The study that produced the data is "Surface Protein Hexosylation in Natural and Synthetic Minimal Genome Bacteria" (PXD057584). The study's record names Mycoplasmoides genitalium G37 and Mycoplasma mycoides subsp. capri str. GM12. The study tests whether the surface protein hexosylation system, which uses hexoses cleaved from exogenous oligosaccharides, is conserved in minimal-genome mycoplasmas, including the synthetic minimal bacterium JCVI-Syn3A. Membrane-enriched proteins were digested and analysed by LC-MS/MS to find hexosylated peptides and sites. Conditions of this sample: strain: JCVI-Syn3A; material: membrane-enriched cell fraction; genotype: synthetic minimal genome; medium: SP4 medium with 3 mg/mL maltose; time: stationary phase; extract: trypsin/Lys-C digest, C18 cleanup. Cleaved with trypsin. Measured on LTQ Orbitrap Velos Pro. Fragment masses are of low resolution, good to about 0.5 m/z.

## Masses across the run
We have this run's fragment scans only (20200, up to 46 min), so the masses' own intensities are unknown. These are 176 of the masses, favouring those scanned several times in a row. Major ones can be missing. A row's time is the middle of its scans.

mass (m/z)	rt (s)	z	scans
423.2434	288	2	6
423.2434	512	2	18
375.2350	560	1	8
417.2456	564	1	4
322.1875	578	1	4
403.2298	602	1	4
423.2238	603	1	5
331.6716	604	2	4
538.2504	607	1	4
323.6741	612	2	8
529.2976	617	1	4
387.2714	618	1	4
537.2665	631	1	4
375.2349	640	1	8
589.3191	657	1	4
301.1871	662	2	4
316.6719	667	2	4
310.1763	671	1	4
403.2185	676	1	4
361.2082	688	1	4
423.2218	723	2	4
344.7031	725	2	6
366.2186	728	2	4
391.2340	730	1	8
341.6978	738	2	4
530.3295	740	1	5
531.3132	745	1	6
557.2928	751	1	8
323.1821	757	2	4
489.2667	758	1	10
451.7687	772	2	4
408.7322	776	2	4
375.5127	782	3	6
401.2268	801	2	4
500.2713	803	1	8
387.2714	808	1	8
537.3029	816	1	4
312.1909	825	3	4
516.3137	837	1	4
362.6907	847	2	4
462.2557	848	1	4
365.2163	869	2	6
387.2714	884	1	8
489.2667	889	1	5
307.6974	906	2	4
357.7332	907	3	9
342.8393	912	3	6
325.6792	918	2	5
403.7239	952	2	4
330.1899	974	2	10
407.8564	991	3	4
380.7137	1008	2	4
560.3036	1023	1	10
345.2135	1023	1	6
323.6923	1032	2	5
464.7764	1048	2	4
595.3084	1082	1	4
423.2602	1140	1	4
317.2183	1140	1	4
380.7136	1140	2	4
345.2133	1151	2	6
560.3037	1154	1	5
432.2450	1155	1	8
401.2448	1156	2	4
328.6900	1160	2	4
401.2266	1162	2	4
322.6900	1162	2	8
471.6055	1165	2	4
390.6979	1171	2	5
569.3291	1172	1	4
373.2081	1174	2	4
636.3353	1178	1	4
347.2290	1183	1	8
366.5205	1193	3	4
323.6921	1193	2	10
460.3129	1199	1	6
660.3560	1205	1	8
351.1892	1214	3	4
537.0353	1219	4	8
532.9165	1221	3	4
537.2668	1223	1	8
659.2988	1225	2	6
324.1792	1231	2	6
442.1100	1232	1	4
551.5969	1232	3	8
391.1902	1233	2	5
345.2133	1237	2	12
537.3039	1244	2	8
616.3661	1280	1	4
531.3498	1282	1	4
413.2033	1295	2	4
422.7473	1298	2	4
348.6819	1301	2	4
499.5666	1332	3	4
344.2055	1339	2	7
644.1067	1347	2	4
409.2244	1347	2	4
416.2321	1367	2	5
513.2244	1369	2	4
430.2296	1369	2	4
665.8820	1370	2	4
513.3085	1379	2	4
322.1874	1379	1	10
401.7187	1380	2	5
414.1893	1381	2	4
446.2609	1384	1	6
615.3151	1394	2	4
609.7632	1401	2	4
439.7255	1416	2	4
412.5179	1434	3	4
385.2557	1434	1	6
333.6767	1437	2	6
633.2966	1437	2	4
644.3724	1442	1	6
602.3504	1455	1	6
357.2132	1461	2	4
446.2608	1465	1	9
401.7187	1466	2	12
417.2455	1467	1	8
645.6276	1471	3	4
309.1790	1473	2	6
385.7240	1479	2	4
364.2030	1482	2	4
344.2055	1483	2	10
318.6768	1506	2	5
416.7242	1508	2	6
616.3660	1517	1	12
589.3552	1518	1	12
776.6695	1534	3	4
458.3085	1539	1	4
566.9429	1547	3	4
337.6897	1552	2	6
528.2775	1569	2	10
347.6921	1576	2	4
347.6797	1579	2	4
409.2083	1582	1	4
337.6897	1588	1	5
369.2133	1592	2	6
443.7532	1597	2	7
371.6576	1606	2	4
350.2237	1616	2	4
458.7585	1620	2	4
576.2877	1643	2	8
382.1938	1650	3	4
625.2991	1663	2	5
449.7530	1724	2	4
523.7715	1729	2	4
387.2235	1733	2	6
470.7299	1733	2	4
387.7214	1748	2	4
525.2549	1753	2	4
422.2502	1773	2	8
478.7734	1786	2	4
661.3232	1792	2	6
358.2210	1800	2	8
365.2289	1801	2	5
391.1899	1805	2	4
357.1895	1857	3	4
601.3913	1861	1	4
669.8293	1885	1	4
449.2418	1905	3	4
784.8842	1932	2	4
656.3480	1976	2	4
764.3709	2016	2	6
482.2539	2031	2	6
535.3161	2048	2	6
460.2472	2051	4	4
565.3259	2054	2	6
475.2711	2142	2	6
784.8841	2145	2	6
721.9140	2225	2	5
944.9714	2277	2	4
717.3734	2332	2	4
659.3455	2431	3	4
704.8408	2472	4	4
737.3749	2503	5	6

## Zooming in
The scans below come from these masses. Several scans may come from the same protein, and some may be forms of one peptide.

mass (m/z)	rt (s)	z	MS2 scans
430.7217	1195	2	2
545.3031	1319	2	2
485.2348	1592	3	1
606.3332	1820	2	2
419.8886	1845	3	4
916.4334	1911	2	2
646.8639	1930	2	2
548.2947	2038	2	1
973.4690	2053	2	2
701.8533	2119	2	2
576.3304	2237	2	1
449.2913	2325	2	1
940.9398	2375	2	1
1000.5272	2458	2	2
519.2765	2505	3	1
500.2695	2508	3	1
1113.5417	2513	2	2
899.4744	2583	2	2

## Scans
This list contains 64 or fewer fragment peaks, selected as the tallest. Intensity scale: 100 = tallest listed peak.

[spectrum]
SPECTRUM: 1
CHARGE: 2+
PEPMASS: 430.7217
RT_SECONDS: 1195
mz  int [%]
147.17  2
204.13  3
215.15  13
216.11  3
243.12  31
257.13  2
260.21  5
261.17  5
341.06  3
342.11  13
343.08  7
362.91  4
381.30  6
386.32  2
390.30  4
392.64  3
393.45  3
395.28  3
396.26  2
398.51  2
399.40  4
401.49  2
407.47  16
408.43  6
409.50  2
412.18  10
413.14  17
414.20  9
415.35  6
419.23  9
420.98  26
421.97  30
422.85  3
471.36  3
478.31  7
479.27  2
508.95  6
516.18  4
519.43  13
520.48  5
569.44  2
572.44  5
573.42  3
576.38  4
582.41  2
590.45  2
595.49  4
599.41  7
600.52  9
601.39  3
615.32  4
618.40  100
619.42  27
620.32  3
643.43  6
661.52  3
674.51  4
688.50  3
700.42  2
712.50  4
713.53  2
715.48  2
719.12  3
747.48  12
Peaks accounted for: 147.17 = y1 | 261.17 = y2 | 390.30 = y3 | 519.43 = y4 | 618.40 = y5 | 747.48 = y6 | 243.12 = b2 | 342.11 = b3 | 471.36 = b4 | 582.41 = b5-H2O | 215.15 = a2 | 600.52 = b5 or y5-H2O | 421.97 = prec-H2O++ | 520.48 = y4 iso1 | 619.42 = y5 iso1
Rank 1: IEVEENK
Confidence in the match: fairly confident
Protein: Large ribosomal subunit protein uL6 (rplF, Q6MSP0, Mycoplasma mycoides)

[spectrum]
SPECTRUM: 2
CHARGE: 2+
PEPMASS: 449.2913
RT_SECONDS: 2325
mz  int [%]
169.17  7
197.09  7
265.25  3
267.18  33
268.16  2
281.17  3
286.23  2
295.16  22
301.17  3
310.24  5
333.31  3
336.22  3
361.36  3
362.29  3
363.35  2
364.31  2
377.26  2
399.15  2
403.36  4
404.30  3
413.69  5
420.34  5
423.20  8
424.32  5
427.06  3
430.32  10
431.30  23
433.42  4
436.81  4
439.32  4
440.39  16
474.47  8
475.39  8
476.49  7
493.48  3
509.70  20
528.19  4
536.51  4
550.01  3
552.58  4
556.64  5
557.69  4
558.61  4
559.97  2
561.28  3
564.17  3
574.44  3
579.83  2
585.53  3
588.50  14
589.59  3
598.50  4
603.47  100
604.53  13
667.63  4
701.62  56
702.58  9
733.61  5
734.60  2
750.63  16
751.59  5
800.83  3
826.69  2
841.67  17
Peaks accounted for: 475.39 = y4 | 588.50 = y5 | 295.16 = y5++ | 701.62 = y6 | 197.09 = b2 | 310.24 = b3 | 536.51 = b5 | 733.61 = b7-H2O | 169.17 = a2 | 440.39 = prec-H2O++ | 589.59 = y5 iso1 | 702.58 = y6 iso1
Rank 1: PVLIITNK
Confidence in the match: fairly confident
Protein: HPr kinase/phosphorylase (hprK, P61325, Mycoplasma mycoides)

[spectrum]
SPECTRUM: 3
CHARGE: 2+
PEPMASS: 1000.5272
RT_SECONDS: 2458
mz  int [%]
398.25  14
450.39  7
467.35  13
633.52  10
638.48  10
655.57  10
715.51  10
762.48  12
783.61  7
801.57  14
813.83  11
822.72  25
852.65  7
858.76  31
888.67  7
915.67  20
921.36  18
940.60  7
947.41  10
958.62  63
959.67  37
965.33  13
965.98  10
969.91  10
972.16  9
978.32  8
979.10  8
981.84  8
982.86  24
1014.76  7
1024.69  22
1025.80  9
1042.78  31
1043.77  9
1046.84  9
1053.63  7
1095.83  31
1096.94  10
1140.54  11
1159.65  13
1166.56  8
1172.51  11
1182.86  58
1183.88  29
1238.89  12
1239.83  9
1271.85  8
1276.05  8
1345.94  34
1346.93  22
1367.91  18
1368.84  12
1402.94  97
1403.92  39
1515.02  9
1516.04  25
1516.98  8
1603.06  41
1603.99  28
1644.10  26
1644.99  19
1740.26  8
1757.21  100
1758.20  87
Peaks accounted for: 633.52 = y5 | 762.48 = y6 | 958.62 = y8 | 1095.83 = y9 | 1182.86 = y10 | 1345.94 = y11 | 1402.94 = y12 | 1516.04 = y13 | 1603.06 = y14 | 858.76 = y15++ | 915.67 = y16++ | 655.57 = b6 | 1042.78 = b9 | 1238.89 = b11 | 1367.91 = b12 | 1515.02 = b13 | 1644.10 = b14 | 822.72 = b14++ | 1757.21 = b15 | 940.60 = y8-H2O | 467.35 = b4-H2O | 638.48 = b6-NH3 | 801.57 = b7-NH3 | 888.67 = b8-NH3 | 1024.69 = b9-H2O | 1740.26 = b15-NH3 | 1014.76 = a9 | 959.67 = y8 iso1 | 1025.80 = b9-H2O iso1 | 1043.77 = b9 iso1 | 1096.94 = y9 iso1 | 1183.88 = y10 iso1 | 1239.83 = b11 iso1 | 1346.93 = y11 iso1 | 1368.84 = b12 iso1 | 1403.92 = y12 iso1 | 1516.98 = y13 iso1 | 1603.99 = y14 iso1 | 1644.99 = b14 iso1 | 1758.20 = b15 iso1
Rank 1: (cam)-LNLSLGYSHPVEFEIPK
Confidence in the match: leaning
Protein: Large ribosomal subunit protein uL6 (rplF, Q6MSP0, Mycoplasma mycoides), if the peptide is right

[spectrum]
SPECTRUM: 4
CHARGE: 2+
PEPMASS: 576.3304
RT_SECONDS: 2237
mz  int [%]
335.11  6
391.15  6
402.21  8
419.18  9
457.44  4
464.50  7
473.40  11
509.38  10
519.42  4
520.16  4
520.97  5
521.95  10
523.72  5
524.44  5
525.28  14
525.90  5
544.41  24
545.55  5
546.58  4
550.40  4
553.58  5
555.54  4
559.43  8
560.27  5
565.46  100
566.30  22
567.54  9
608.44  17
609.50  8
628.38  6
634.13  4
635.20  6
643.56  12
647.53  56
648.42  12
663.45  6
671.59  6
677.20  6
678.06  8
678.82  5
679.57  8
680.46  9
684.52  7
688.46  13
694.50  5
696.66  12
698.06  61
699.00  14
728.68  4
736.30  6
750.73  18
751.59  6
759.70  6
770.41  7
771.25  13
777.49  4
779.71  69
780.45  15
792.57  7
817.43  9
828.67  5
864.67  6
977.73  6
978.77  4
Peaks accounted for: 473.40 = y4 | 544.41 = y5 | 643.56 = y6 | 509.38 = b5 | 608.44 = b6 | 679.57 = b7 | 864.67 = b9 | 977.73 = b10 | 545.55 = y5 iso1 | 609.50 = b6 iso1 | 978.77 = b10 iso1
Rank 1: (pyro)-QLVGQVAANIR
Confidence in the match: confident
Protein: Large ribosomal subunit protein uL6 (rplF, Q6MSP0, Mycoplasma mycoides)

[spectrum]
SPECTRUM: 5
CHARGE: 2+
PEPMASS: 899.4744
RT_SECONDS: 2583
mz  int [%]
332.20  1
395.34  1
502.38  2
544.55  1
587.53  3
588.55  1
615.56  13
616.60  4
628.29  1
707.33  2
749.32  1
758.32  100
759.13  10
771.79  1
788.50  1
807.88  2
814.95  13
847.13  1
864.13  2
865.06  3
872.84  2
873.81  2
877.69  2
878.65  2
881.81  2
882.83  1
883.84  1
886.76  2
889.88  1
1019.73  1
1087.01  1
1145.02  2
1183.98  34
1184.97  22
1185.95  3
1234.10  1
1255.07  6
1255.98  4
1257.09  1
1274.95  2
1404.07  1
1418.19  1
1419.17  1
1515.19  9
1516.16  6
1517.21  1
Peaks accounted for: 886.76 = y8 | 1183.98 = y11 | 1255.07 = y12 | 1515.19 = y14 | 758.32 = y14++ | 615.56 = b6 | 587.53 = a6 | 616.60 = b6 iso1 | 1184.97 = y11 iso1 | 1255.98 = y12 iso1 | 1516.16 = y14 iso1
Rank 1: GLLPYAPSLDTAGFFTK
Confidence in the match: confident
Protein: Amidase family protein (TS59_0837, A0AAE2EI44, Mycoplasma mycoides)

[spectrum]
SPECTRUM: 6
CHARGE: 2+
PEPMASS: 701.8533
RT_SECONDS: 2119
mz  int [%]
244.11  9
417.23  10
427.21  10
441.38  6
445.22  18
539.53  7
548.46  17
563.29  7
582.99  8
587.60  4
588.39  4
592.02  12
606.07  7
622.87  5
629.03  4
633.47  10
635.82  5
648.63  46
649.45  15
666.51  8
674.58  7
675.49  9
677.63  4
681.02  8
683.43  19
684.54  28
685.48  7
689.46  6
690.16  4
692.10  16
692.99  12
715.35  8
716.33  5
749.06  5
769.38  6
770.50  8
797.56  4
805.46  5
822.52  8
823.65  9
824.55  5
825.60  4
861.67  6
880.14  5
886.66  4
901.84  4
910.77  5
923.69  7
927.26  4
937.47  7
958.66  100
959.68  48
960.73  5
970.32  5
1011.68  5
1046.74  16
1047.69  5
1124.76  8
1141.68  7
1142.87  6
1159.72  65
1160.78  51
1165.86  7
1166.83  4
Peaks accounted for: 244.11 = y2 | 633.47 = y5 | 861.67 = y7 | 958.66 = y8 | 548.46 = y9++ | 592.02 = y10++ | 445.22 = b4 | 770.50 = b7 | 1046.74 = b9 | 1159.72 = b10 | 582.99 = y10-H2O++ | 427.21 = b4-H2O | 1141.68 = b10-H2O | 417.23 = a4 | 959.68 = y8 iso1 | 1047.69 = b9 iso1 | 1142.87 = b10-H2O iso1 | 1160.78 = b10 iso1
Rank 1: GYSHPVEFEIPK
Confidence in the match: confident
Protein: Large ribosomal subunit protein uL6 (rplF, Q6MSP0, Mycoplasma mycoides)

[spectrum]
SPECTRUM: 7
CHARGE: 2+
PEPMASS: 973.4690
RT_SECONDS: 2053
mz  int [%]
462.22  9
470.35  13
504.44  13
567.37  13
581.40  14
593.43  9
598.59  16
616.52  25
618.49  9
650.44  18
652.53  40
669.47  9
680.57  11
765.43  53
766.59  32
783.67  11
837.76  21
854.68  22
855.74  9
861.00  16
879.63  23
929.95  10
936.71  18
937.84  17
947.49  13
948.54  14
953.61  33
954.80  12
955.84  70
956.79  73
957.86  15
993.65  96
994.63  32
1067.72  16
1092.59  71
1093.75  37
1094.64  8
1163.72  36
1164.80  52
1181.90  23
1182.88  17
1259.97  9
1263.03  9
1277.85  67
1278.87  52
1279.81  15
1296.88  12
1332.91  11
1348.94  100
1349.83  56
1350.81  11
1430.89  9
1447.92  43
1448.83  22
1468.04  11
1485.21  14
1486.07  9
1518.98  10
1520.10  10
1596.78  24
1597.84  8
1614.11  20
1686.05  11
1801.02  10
Peaks accounted for: 462.22 = y4 | 593.43 = y5 | 650.44 = y6 | 765.43 = y7 | 879.63 = y8 | 993.65 = y9 | 1092.59 = y10 | 1163.72 = y11 | 1277.85 = y12 | 1348.94 = y13 | 1447.92 = y14 | 1518.98 = y15 | 598.59 = b6 | 669.47 = b7 | 783.67 = b8 | 854.68 = b9 | 953.61 = b10 | 1067.72 = b11 | 1181.90 = b12 | 1296.88 = b13 | 1485.21 = b15 | 1614.11 = b16 | 1430.89 = y14-NH3 | 581.40 = b6-NH3 | 652.53 = b7-NH3 | 837.76 = b9-NH3 | 936.71 = b10-NH3 | 1164.80 = b12-NH3 | 1468.04 = b15-NH3 | 766.59 = y7 iso1 | 855.74 = b9 iso1 | 954.80 = b10 iso1 | 994.63 = y9 iso1 | 1093.75 = y10 iso1 | 1182.88 = b12 iso1 | 1278.87 = y12 iso1 | 1349.83 = y13 iso1 | 1448.83 = y14 iso1 | 1486.07 = b15 iso1 | 1520.10 = y15 iso1
Rank 1: LLNSAVANAVNNN(deam)GMEADK
Confidence in the match: fairly confident
Protein: Large ribosomal subunit protein uL22 (rplV, Q6MSN0, Mycoplasma mycoides)

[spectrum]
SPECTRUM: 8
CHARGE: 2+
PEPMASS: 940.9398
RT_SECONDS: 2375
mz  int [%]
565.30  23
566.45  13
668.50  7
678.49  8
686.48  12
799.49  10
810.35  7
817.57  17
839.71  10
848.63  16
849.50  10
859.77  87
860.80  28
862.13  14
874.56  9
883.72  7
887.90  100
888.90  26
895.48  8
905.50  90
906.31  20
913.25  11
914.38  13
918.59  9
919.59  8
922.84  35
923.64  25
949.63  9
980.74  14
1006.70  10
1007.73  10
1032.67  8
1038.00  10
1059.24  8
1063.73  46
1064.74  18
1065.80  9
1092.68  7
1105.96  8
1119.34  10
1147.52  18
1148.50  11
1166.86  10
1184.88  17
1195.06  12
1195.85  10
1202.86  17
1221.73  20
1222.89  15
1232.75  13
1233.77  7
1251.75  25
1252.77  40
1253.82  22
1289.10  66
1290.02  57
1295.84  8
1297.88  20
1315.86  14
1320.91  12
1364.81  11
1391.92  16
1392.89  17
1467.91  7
Peaks accounted for: 1007.73 = y10 | 1252.77 = y13 | 862.13 = y17++ | 686.48 = b7 | 817.57 = b8 | 874.56 = b9 | 1032.67 = b11 | 1202.86 = b13 | 1315.86 = b14 | 668.50 = b7-H2O | 799.49 = b8-H2O | 1184.88 = b13-H2O | 1297.88 = b14-H2O | 1253.82 = y13 iso1
Rank 1: SALDELGMGGTGLLSC(cam)N(deam)GK
Confidence in the match: fairly confident
Protein: Amidase family protein (TS59_0837, A0AAE2EI44, Mycoplasma mycoides)

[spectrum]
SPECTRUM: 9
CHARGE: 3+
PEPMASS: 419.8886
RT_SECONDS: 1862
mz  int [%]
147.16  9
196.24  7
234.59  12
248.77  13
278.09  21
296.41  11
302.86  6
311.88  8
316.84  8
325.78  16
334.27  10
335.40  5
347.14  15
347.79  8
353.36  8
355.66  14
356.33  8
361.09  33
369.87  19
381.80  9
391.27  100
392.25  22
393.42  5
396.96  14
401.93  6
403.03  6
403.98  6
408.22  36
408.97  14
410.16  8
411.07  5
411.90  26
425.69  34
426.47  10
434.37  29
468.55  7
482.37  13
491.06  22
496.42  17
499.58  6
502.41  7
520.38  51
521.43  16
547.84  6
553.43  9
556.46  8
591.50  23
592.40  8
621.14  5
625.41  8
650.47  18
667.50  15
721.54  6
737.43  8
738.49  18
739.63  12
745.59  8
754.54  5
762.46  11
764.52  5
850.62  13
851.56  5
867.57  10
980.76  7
Peaks accounted for: 147.16 = y1 | 391.27 = y3 | 196.24 = y3++ | 867.57 = b7 | 434.37 = b7++ | 361.09 = b6-H2O++ | 425.69 = b7-H2O++ or b7-NH3++ | 392.25 = y3 iso1
Rank 1: ELADYFKPFK
Confidence in the match: fairly confident
Protein: HPr kinase/phosphorylase (hprK, P61325, Mycoplasma mycoides)

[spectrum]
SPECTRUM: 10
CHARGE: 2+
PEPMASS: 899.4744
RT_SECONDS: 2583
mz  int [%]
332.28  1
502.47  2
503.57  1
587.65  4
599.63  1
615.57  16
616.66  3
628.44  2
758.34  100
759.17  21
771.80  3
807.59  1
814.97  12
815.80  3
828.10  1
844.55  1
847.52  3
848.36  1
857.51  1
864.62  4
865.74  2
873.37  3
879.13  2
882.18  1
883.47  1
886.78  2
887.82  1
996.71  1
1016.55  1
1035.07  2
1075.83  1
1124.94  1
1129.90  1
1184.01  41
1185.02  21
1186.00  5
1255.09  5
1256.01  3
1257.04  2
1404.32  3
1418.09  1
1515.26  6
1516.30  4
Same precursor as scan 5 and at about the same time. Shared peaks include that scan's b6, y11, y12 and y14++.
Peaks accounted for: 599.63 = y5 | 771.80 = y7 | 1184.01 = y11 | 1255.09 = y12 | 758.34 = y14++ | 615.57 = b6 | 587.65 = a6 | 616.66 = b6 iso1 | 1185.02 = y11 iso1 | 1256.01 = y12 iso1
Rank 1: GLLPYAPSLDTAGFFTK
Confidence in the match: confident
Protein: Amidase family protein (TS59_0837, A0AAE2EI44, Mycoplasma mycoides)

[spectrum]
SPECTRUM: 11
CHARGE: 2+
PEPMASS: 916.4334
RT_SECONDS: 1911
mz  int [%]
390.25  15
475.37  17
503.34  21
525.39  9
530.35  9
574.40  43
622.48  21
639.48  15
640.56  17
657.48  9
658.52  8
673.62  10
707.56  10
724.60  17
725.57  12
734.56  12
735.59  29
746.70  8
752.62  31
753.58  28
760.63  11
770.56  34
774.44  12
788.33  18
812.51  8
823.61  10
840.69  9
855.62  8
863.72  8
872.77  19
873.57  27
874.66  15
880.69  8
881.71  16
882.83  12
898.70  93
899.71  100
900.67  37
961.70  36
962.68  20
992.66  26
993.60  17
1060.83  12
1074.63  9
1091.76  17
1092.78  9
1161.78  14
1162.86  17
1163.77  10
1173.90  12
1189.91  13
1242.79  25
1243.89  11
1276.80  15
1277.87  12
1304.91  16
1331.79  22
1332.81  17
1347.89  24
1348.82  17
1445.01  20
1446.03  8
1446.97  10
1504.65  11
Peaks accounted for: 992.66 = y9 | 1091.76 = y10 | 1162.86 = y11 | 1276.80 = y12 | 1347.89 = y13 | 1446.97 = y14 | 840.69 = b9 | 1074.63 = y10-NH3 | 724.60 = b8-NH3 | 823.61 = b9-NH3 | 812.51 = a9 | 993.60 = y9 iso1 | 1092.78 = y10 iso1 | 1163.77 = y11 iso1 | 1277.87 = y12 iso1 | 1348.82 = y13 iso1
Rank 1: LNSAVANAVNNNGMEADK
Confidence in the match: leaning
Protein: Large ribosomal subunit protein uL22 (rplV, Q6MSN0, Mycoplasma mycoides), if the peptide is right

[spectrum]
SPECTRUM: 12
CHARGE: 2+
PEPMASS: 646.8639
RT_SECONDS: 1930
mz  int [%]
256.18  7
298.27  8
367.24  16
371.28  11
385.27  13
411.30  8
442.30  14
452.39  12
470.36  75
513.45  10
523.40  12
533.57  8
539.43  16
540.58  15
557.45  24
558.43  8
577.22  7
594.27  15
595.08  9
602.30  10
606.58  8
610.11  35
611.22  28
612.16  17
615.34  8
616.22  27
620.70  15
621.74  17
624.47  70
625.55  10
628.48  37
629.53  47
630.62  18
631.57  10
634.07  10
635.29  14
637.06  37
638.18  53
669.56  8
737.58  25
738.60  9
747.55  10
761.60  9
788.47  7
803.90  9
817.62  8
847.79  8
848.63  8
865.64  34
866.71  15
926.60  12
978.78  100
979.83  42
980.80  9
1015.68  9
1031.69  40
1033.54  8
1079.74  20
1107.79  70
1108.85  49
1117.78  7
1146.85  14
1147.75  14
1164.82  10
Peaks accounted for: 367.24 = y3 | 523.40 = y5 | 624.47 = y6 | 737.58 = y7 | 865.64 = y8 | 978.78 = y9 | 1107.79 = y10 | 669.56 = b5 | 926.60 = b8 | 1146.85 = b10 | 606.58 = y6-H2O | 848.63 = y8-NH3 | 298.27 = b2-NH3 | 411.30 = b3-NH3 | 539.43 = b4-NH3 | 638.18 = prec-H2O++ | 625.55 = y6 iso1 | 738.60 = y7 iso1 | 866.71 = y8 iso1 | 979.83 = y9 iso1 | 1108.85 = y10 iso1
Rank 1: (cam)-KELQITGVGYK
Confidence in the match: tentative
Other candidates: K(cam)ELQITGVGYK - doubtful
Protein: Large ribosomal subunit protein uL6 (rplF, Q6MSP0, Mycoplasma mycoides), if the peptide is right

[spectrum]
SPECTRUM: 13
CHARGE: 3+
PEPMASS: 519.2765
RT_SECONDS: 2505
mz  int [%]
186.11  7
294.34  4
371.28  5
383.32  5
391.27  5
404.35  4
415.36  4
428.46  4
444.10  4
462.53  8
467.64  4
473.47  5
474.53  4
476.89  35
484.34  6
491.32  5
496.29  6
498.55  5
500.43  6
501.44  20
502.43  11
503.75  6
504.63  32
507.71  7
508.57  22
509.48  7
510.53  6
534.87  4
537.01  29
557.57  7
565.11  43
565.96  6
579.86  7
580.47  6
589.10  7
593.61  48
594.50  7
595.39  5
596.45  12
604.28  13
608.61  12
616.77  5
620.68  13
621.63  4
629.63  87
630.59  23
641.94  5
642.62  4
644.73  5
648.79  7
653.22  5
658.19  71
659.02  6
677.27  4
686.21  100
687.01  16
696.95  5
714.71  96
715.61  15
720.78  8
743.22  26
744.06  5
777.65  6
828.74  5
Peaks accounted for: 391.27 = y3 | 415.36 = y6++ | 501.44 = y7++ | 537.01 = y8++ | 593.61 = y9++ | 658.19 = y10++ | 714.71 = y11++ | 476.89 = y11+++ | 743.22 = y12++ | 371.28 = b4 | 484.34 = b5
Rank 1: AGLELAD(cam)YFKPFK
Confidence in the match: doubtful
Other candidates: AGLELADYFK(cam)PFK - doubtful; (cam)-AGLELADYFKPFK - doubtful
Protein: HPr kinase/phosphorylase (hprK, P61325, Mycoplasma mycoides), if the peptide is right

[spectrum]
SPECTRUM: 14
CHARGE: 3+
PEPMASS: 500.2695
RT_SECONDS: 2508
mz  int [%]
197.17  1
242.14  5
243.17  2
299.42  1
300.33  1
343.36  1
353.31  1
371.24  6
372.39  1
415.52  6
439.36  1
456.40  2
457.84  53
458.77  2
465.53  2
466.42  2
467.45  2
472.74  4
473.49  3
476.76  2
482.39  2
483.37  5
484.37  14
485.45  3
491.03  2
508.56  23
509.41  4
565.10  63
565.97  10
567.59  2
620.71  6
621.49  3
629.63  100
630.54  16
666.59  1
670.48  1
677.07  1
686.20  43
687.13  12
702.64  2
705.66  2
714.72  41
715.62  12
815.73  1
Peaks accounted for: 415.52 = y6++ | 472.74 = y7++ | 508.56 = y8++ | 565.10 = y9++ | 629.63 = y10++ | 686.20 = y11++ | 457.84 = y11+++ | 714.72 = y12++ | 476.76 = y12+++ | 242.14 = b3 | 371.24 = b4 | 484.37 = b5 | 456.40 = a5 | 372.39 = b4 iso1 | 485.45 = b5 iso1
Rank 1: AGLELADYFKPFK
Confidence in the match: confident
Protein: HPr kinase/phosphorylase (hprK, P61325, Mycoplasma mycoides)

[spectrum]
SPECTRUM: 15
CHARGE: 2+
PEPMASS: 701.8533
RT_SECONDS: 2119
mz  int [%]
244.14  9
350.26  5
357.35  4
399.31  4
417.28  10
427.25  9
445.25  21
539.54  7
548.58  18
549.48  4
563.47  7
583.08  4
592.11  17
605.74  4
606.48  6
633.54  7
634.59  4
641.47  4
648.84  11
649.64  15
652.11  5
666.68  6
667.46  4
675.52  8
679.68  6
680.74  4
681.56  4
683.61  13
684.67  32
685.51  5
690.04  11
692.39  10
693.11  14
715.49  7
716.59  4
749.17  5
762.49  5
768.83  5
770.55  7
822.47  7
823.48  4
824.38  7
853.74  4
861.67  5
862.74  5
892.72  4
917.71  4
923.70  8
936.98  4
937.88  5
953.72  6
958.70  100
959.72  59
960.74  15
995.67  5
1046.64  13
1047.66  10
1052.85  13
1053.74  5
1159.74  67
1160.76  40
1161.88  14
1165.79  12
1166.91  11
The same precursor as scan 6 and at about the same time. Recurring here: that scan's b9, b10, y2, y5, y7, y8, y9++ and y10++.
Peaks accounted for: 244.14 = y2 | 357.35 = y3 | 633.54 = y5 | 762.49 = y6 | 861.67 = y7 | 958.70 = y8 | 548.58 = y9++ | 592.11 = y10++ | 445.25 = b4 | 641.47 = b6 | 770.55 = b7 | 917.71 = b8 | 1046.64 = b9 | 1159.74 = b10 | 1165.79 = y10-NH3 | 427.25 = b4-H2O | 417.28 = a4 | 693.11 = prec-H2O++ | 634.59 = y5 iso1 | 959.72 = y8 iso1 | 1047.66 = b9 iso1 | 1160.76 = b10 iso1
Rank 1: GYSHPVEFEIPK
Confidence in the match: confident
Protein: Large ribosomal subunit protein uL6 (rplF, Q6MSP0, Mycoplasma mycoides)

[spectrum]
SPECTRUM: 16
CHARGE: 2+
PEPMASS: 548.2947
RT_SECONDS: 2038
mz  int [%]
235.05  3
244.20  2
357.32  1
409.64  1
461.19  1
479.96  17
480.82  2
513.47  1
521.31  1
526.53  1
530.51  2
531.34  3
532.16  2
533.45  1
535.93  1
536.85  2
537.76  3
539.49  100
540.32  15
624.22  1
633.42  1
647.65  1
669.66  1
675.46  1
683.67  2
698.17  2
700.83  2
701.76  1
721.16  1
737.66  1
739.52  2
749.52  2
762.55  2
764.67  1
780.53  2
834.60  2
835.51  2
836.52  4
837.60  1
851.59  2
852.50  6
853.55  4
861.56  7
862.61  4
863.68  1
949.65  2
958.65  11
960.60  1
Against scan 6, the neutral mass is about 307.12 Da lighter. The peaks in common include that scan's y2, y7 and y8. Shifted by that mass: scan 6's b9 to 739.52 (b6 here), b10 to 852.50 (b7 here).
Peaks accounted for: 244.20 = y2 | 762.55 = y6 | 861.56 = y7 | 958.65 = y8 | 479.96 = y8++ | 739.52 = b6 | 852.50 = b7 | 834.60 = b7-H2O | 539.49 = prec-H2O++ | 853.55 = b7 iso1 | 862.61 = y7 iso1
Rank 1: HPVEFEIPK
Confidence in the match: confident
Protein: Large ribosomal subunit protein uL6 (rplF, Q6MSP0, Mycoplasma mycoides)

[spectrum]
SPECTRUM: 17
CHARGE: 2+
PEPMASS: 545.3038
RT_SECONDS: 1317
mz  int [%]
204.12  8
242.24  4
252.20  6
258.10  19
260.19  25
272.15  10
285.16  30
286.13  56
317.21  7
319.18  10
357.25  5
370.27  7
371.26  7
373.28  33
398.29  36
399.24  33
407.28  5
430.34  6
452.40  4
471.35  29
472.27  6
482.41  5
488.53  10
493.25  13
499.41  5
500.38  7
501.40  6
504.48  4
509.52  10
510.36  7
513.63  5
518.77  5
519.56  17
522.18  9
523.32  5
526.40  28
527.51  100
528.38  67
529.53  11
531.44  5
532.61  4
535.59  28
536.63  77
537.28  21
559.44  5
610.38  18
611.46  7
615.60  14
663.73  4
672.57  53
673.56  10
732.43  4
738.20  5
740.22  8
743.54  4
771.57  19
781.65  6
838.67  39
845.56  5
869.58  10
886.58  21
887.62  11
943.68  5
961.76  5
Peaks accounted for: none made
Rank 1: no confident match

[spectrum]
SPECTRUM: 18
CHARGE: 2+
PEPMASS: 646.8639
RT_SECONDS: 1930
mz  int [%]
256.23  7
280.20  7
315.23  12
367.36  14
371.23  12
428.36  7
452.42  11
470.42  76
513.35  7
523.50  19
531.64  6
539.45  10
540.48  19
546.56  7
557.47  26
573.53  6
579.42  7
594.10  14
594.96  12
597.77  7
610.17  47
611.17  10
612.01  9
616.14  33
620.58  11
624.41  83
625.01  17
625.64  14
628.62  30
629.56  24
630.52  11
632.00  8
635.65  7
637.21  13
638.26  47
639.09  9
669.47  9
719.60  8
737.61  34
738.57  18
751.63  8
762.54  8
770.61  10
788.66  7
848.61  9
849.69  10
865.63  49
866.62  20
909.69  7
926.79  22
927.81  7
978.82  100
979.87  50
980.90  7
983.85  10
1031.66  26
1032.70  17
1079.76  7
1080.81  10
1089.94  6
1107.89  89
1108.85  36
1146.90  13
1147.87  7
Peaks accounted for: 367.36 = y3 | 523.50 = y5 | 624.41 = y6 | 737.61 = y7 | 865.63 = y8 | 978.82 = y9 | 1107.89 = y10 | 315.23 = b2 | 428.36 = b3 | 669.47 = b5 | 770.61 = b6 | 926.79 = b8 | 983.85 = b9 | 1146.90 = b10 | 719.60 = y7-H2O | 848.61 = y8-NH3 | 1089.94 = y10-H2O | 539.45 = b4-NH3 | 909.69 = b8-NH3 | 638.26 = prec-H2O++ | 738.57 = y7 iso1 | 866.62 = y8 iso1 | 927.81 = b8 iso1 | 979.87 = y9 iso1 | 1108.85 = y10 iso1 | 1147.87 = b10 iso1
Rank 1: (cam)-KELQITGVGYK
Confidence in the match: leaning
Other candidates: K(cam)ELQITGVGYK - doubtful
Protein: Large ribosomal subunit protein uL6 (rplF, Q6MSP0, Mycoplasma mycoides)

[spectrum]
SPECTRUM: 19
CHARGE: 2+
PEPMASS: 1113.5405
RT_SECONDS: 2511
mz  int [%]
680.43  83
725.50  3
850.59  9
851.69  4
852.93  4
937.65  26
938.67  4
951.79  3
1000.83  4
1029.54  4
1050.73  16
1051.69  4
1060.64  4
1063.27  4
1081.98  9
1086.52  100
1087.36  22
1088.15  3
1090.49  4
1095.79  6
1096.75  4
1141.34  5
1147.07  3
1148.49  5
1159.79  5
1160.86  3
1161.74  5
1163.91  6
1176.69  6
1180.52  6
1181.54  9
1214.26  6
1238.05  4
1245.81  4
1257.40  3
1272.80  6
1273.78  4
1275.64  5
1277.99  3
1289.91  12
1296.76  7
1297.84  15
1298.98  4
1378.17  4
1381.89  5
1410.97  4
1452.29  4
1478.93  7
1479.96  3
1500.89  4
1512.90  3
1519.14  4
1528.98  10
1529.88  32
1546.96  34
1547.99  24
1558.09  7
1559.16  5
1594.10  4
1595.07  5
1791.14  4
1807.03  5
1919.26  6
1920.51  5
Peaks accounted for: 680.43 = y5 | 850.59 = y7 | 937.65 = y8 | 1050.73 = y9 | 1163.91 = y10 | 1478.93 = y13 | 1176.69 = b10 | 1289.91 = b11 | 1546.96 = b14 | 1807.03 = b16 | 1159.79 = b10-NH3 | 1272.80 = b11-NH3 | 1528.98 = b14-H2O | 1529.88 = b14-NH3 | 851.69 = y7 iso1 | 938.67 = y8 iso1 | 1051.69 = y9 iso1 | 1160.86 = b10-NH3 iso1 | 1273.78 = b11-NH3 iso1 | 1479.96 = y13 iso1 | 1547.99 = b14 iso1
Rank 1: IEENFDSNNLLSGIPYIC(cam)K
Confidence in the match: confident
Protein: Amidase family protein (TS59_0837, A0AAE2EI44, Mycoplasma mycoides)

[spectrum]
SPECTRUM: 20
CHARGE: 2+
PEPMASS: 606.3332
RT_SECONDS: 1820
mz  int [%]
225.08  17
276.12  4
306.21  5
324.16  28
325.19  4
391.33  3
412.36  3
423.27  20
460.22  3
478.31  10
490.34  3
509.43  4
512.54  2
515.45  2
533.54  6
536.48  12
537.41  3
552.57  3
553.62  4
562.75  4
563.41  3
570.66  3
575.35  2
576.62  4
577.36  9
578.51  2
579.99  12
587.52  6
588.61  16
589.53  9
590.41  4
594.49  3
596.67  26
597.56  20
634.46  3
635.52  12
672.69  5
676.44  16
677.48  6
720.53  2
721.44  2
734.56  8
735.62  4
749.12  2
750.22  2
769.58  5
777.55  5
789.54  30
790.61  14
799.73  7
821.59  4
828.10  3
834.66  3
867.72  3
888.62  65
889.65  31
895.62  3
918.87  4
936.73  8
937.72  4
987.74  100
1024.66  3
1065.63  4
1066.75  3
Peaks accounted for: 276.12 = y2 | 391.33 = y3 | 478.31 = y4 | 577.36 = y5 | 676.44 = y6 | 789.54 = y7 | 888.62 = y8 | 987.74 = y9 | 225.08 = b2 | 324.16 = b3 | 423.27 = b4 | 536.48 = b5 | 635.52 = b6 | 734.56 = b7 | 821.59 = b8 | 936.73 = b9 | 1065.63 = b10 | 306.21 = b3-H2O | 537.41 = b5 iso1 | 578.51 = y5 iso1 | 677.48 = y6 iso1 | 735.62 = b7 iso1 | 790.61 = y7 iso1 | 889.65 = y8 iso1 | 937.72 = b9 iso1 | 1066.75 = b10 iso1
Rank 1: SHVVIVVSDEK
Confidence in the match: confident
Protein: Large ribosomal subunit protein uL22 (rplV, Q6MSN0, Mycoplasma mycoides)

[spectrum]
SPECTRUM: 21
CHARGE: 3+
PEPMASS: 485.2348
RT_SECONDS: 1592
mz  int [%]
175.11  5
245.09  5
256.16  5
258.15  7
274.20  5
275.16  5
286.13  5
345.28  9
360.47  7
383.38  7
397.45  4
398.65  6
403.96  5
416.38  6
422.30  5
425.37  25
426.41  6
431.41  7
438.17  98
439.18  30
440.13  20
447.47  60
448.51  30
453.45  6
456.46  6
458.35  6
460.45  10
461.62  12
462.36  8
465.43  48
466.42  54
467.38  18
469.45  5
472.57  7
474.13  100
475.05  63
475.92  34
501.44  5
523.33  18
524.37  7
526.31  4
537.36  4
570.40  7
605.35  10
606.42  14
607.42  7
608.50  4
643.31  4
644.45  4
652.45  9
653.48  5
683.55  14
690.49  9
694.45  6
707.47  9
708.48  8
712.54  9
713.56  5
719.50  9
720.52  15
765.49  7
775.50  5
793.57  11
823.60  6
Peaks accounted for: none made
Rank 1: no peptide assigned

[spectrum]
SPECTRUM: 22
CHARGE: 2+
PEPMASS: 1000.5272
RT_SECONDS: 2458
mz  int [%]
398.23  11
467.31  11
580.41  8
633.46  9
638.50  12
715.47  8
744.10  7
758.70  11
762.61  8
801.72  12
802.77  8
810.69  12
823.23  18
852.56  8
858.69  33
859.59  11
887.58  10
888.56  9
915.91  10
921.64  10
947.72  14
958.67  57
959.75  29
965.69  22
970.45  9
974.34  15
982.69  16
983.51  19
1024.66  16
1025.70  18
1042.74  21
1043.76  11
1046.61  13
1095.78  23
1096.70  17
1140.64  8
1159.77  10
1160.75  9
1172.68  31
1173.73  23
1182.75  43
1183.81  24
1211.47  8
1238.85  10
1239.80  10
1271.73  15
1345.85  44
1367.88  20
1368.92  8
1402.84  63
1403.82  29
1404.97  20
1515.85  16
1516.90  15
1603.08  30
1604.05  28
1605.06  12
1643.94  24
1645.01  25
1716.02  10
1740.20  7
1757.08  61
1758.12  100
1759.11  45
Compared with scan 6, this peptide measures about 597.35 Da heavier. Shared peaks include scan 6's y5 and y8. Shifted by that mass: that scan's b4 to 1042.74 (b9 here), b7 to 1367.88 (b12 here), b9 to 1643.94 (b14 here), b10 to 1757.08 (b15 here).
Peaks accounted for: 633.46 = y5 | 762.61 = y6 | 958.67 = y8 | 1095.78 = y9 | 1182.75 = y10 | 1345.85 = y11 | 1402.84 = y12 | 1515.85 = y13 | 758.70 = y13++ | 1603.08 = y14 | 1716.02 = y15 | 858.69 = y15++ | 915.91 = y16++ | 1042.74 = b9 | 1238.85 = b11 | 1367.88 = b12 | 1643.94 = b14 | 1757.08 = b15 | 580.41 = b5-H2O | 638.50 = b6-NH3 | 887.58 = b8-H2O | 1024.66 = b9-H2O | 1025.70 = b9-NH3 | 1740.20 = b15-NH3 | 959.75 = y8 iso1 | 1043.76 = b9 iso1 | 1096.70 = y9 iso1 | 1183.81 = y10 iso1 | 1239.80 = b11 iso1 | 1368.92 = b12 iso1 | 1403.82 = y12 iso1 | 1516.90 = y13 iso1 | 1604.05 = y14 iso1 | 1645.01 = b14 iso1
Rank 1: (cam)-LNLSLGYSHPVEFEIPK
Confidence in the match: tentative
Protein: Large ribosomal subunit protein uL6 (rplF, Q6MSP0, Mycoplasma mycoides), if the peptide is right

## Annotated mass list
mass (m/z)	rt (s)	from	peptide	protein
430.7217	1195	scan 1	IEVEENK	rplF
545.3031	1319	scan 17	unknown	-
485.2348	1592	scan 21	unknown	-
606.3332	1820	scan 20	SHVVIVVSDEK	rplV
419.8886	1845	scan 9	ELADYFKPFK	hprK
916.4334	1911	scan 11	LNSAVANAVNNNGMEADK (uncertain)	rplV, if the peptide is right
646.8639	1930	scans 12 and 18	(cam)-KELQITGVGYK (site uncertain)	rplF
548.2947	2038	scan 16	HPVEFEIPK	rplF
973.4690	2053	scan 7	LLNSAVANAVNNN(deam)GMEADK	rplV
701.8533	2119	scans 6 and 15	GYSHPVEFEIPK	rplF
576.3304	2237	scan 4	(pyro)-QLVGQVAANIR	rplF
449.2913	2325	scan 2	PVLIITNK	hprK
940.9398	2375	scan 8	SALDELGMGGTGLLSC(cam)N(deam)GK	Amidase family protein (A0AAE2EI44)
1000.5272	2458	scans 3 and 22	(cam)-LNLSLGYSHPVEFEIPK (uncertain)	rplF, if the peptide is right
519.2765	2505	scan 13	AGLELAD(cam)YFKPFK (only a guess)	hprK, if the peptide is right
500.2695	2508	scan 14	AGLELADYFKPFK	hprK
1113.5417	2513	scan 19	IEENFDSNNLLSGIPYIC(cam)K	Amidase family protein (A0AAE2EI44)
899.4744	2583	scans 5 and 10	GLLPYAPSLDTAGFFTK	Amidase family protein (A0AAE2EI44)

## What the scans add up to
- Scans 1, 4, 6, 15, 16 and 18: 5 peptides of Large ribosomal subunit protein uL6 (rplF, Q6MSP0, Mycoplasma mycoides). These scans cover residues 44-50, 86-96, 109-120 and 140-150 of its 180 residues. Scans 3, 12 and 22 may belong here too.
- Scans 2, 9 and 14: 3 peptides of HPr kinase/phosphorylase (hprK, P61325, Mycoplasma mycoides). These scans cover residues 36-48 and 87-94 of its 313 residues. Scan 13 may belong here too.
- Scans 5, 8, 10 and 19: 3 peptides of Amidase family protein (TS59_0837, A0AAE2EI44, Mycoplasma mycoides). These scans cover residues 58-76, 119-137 and 199-215 of its 485 residues.
- Scans 7 and 20: 2 peptides of Large ribosomal subunit protein uL22 (rplV, Q6MSN0, Mycoplasma mycoides). These scans cover residues 50-68 and 101-111 of its 111 residues. Scan 11 may belong here too.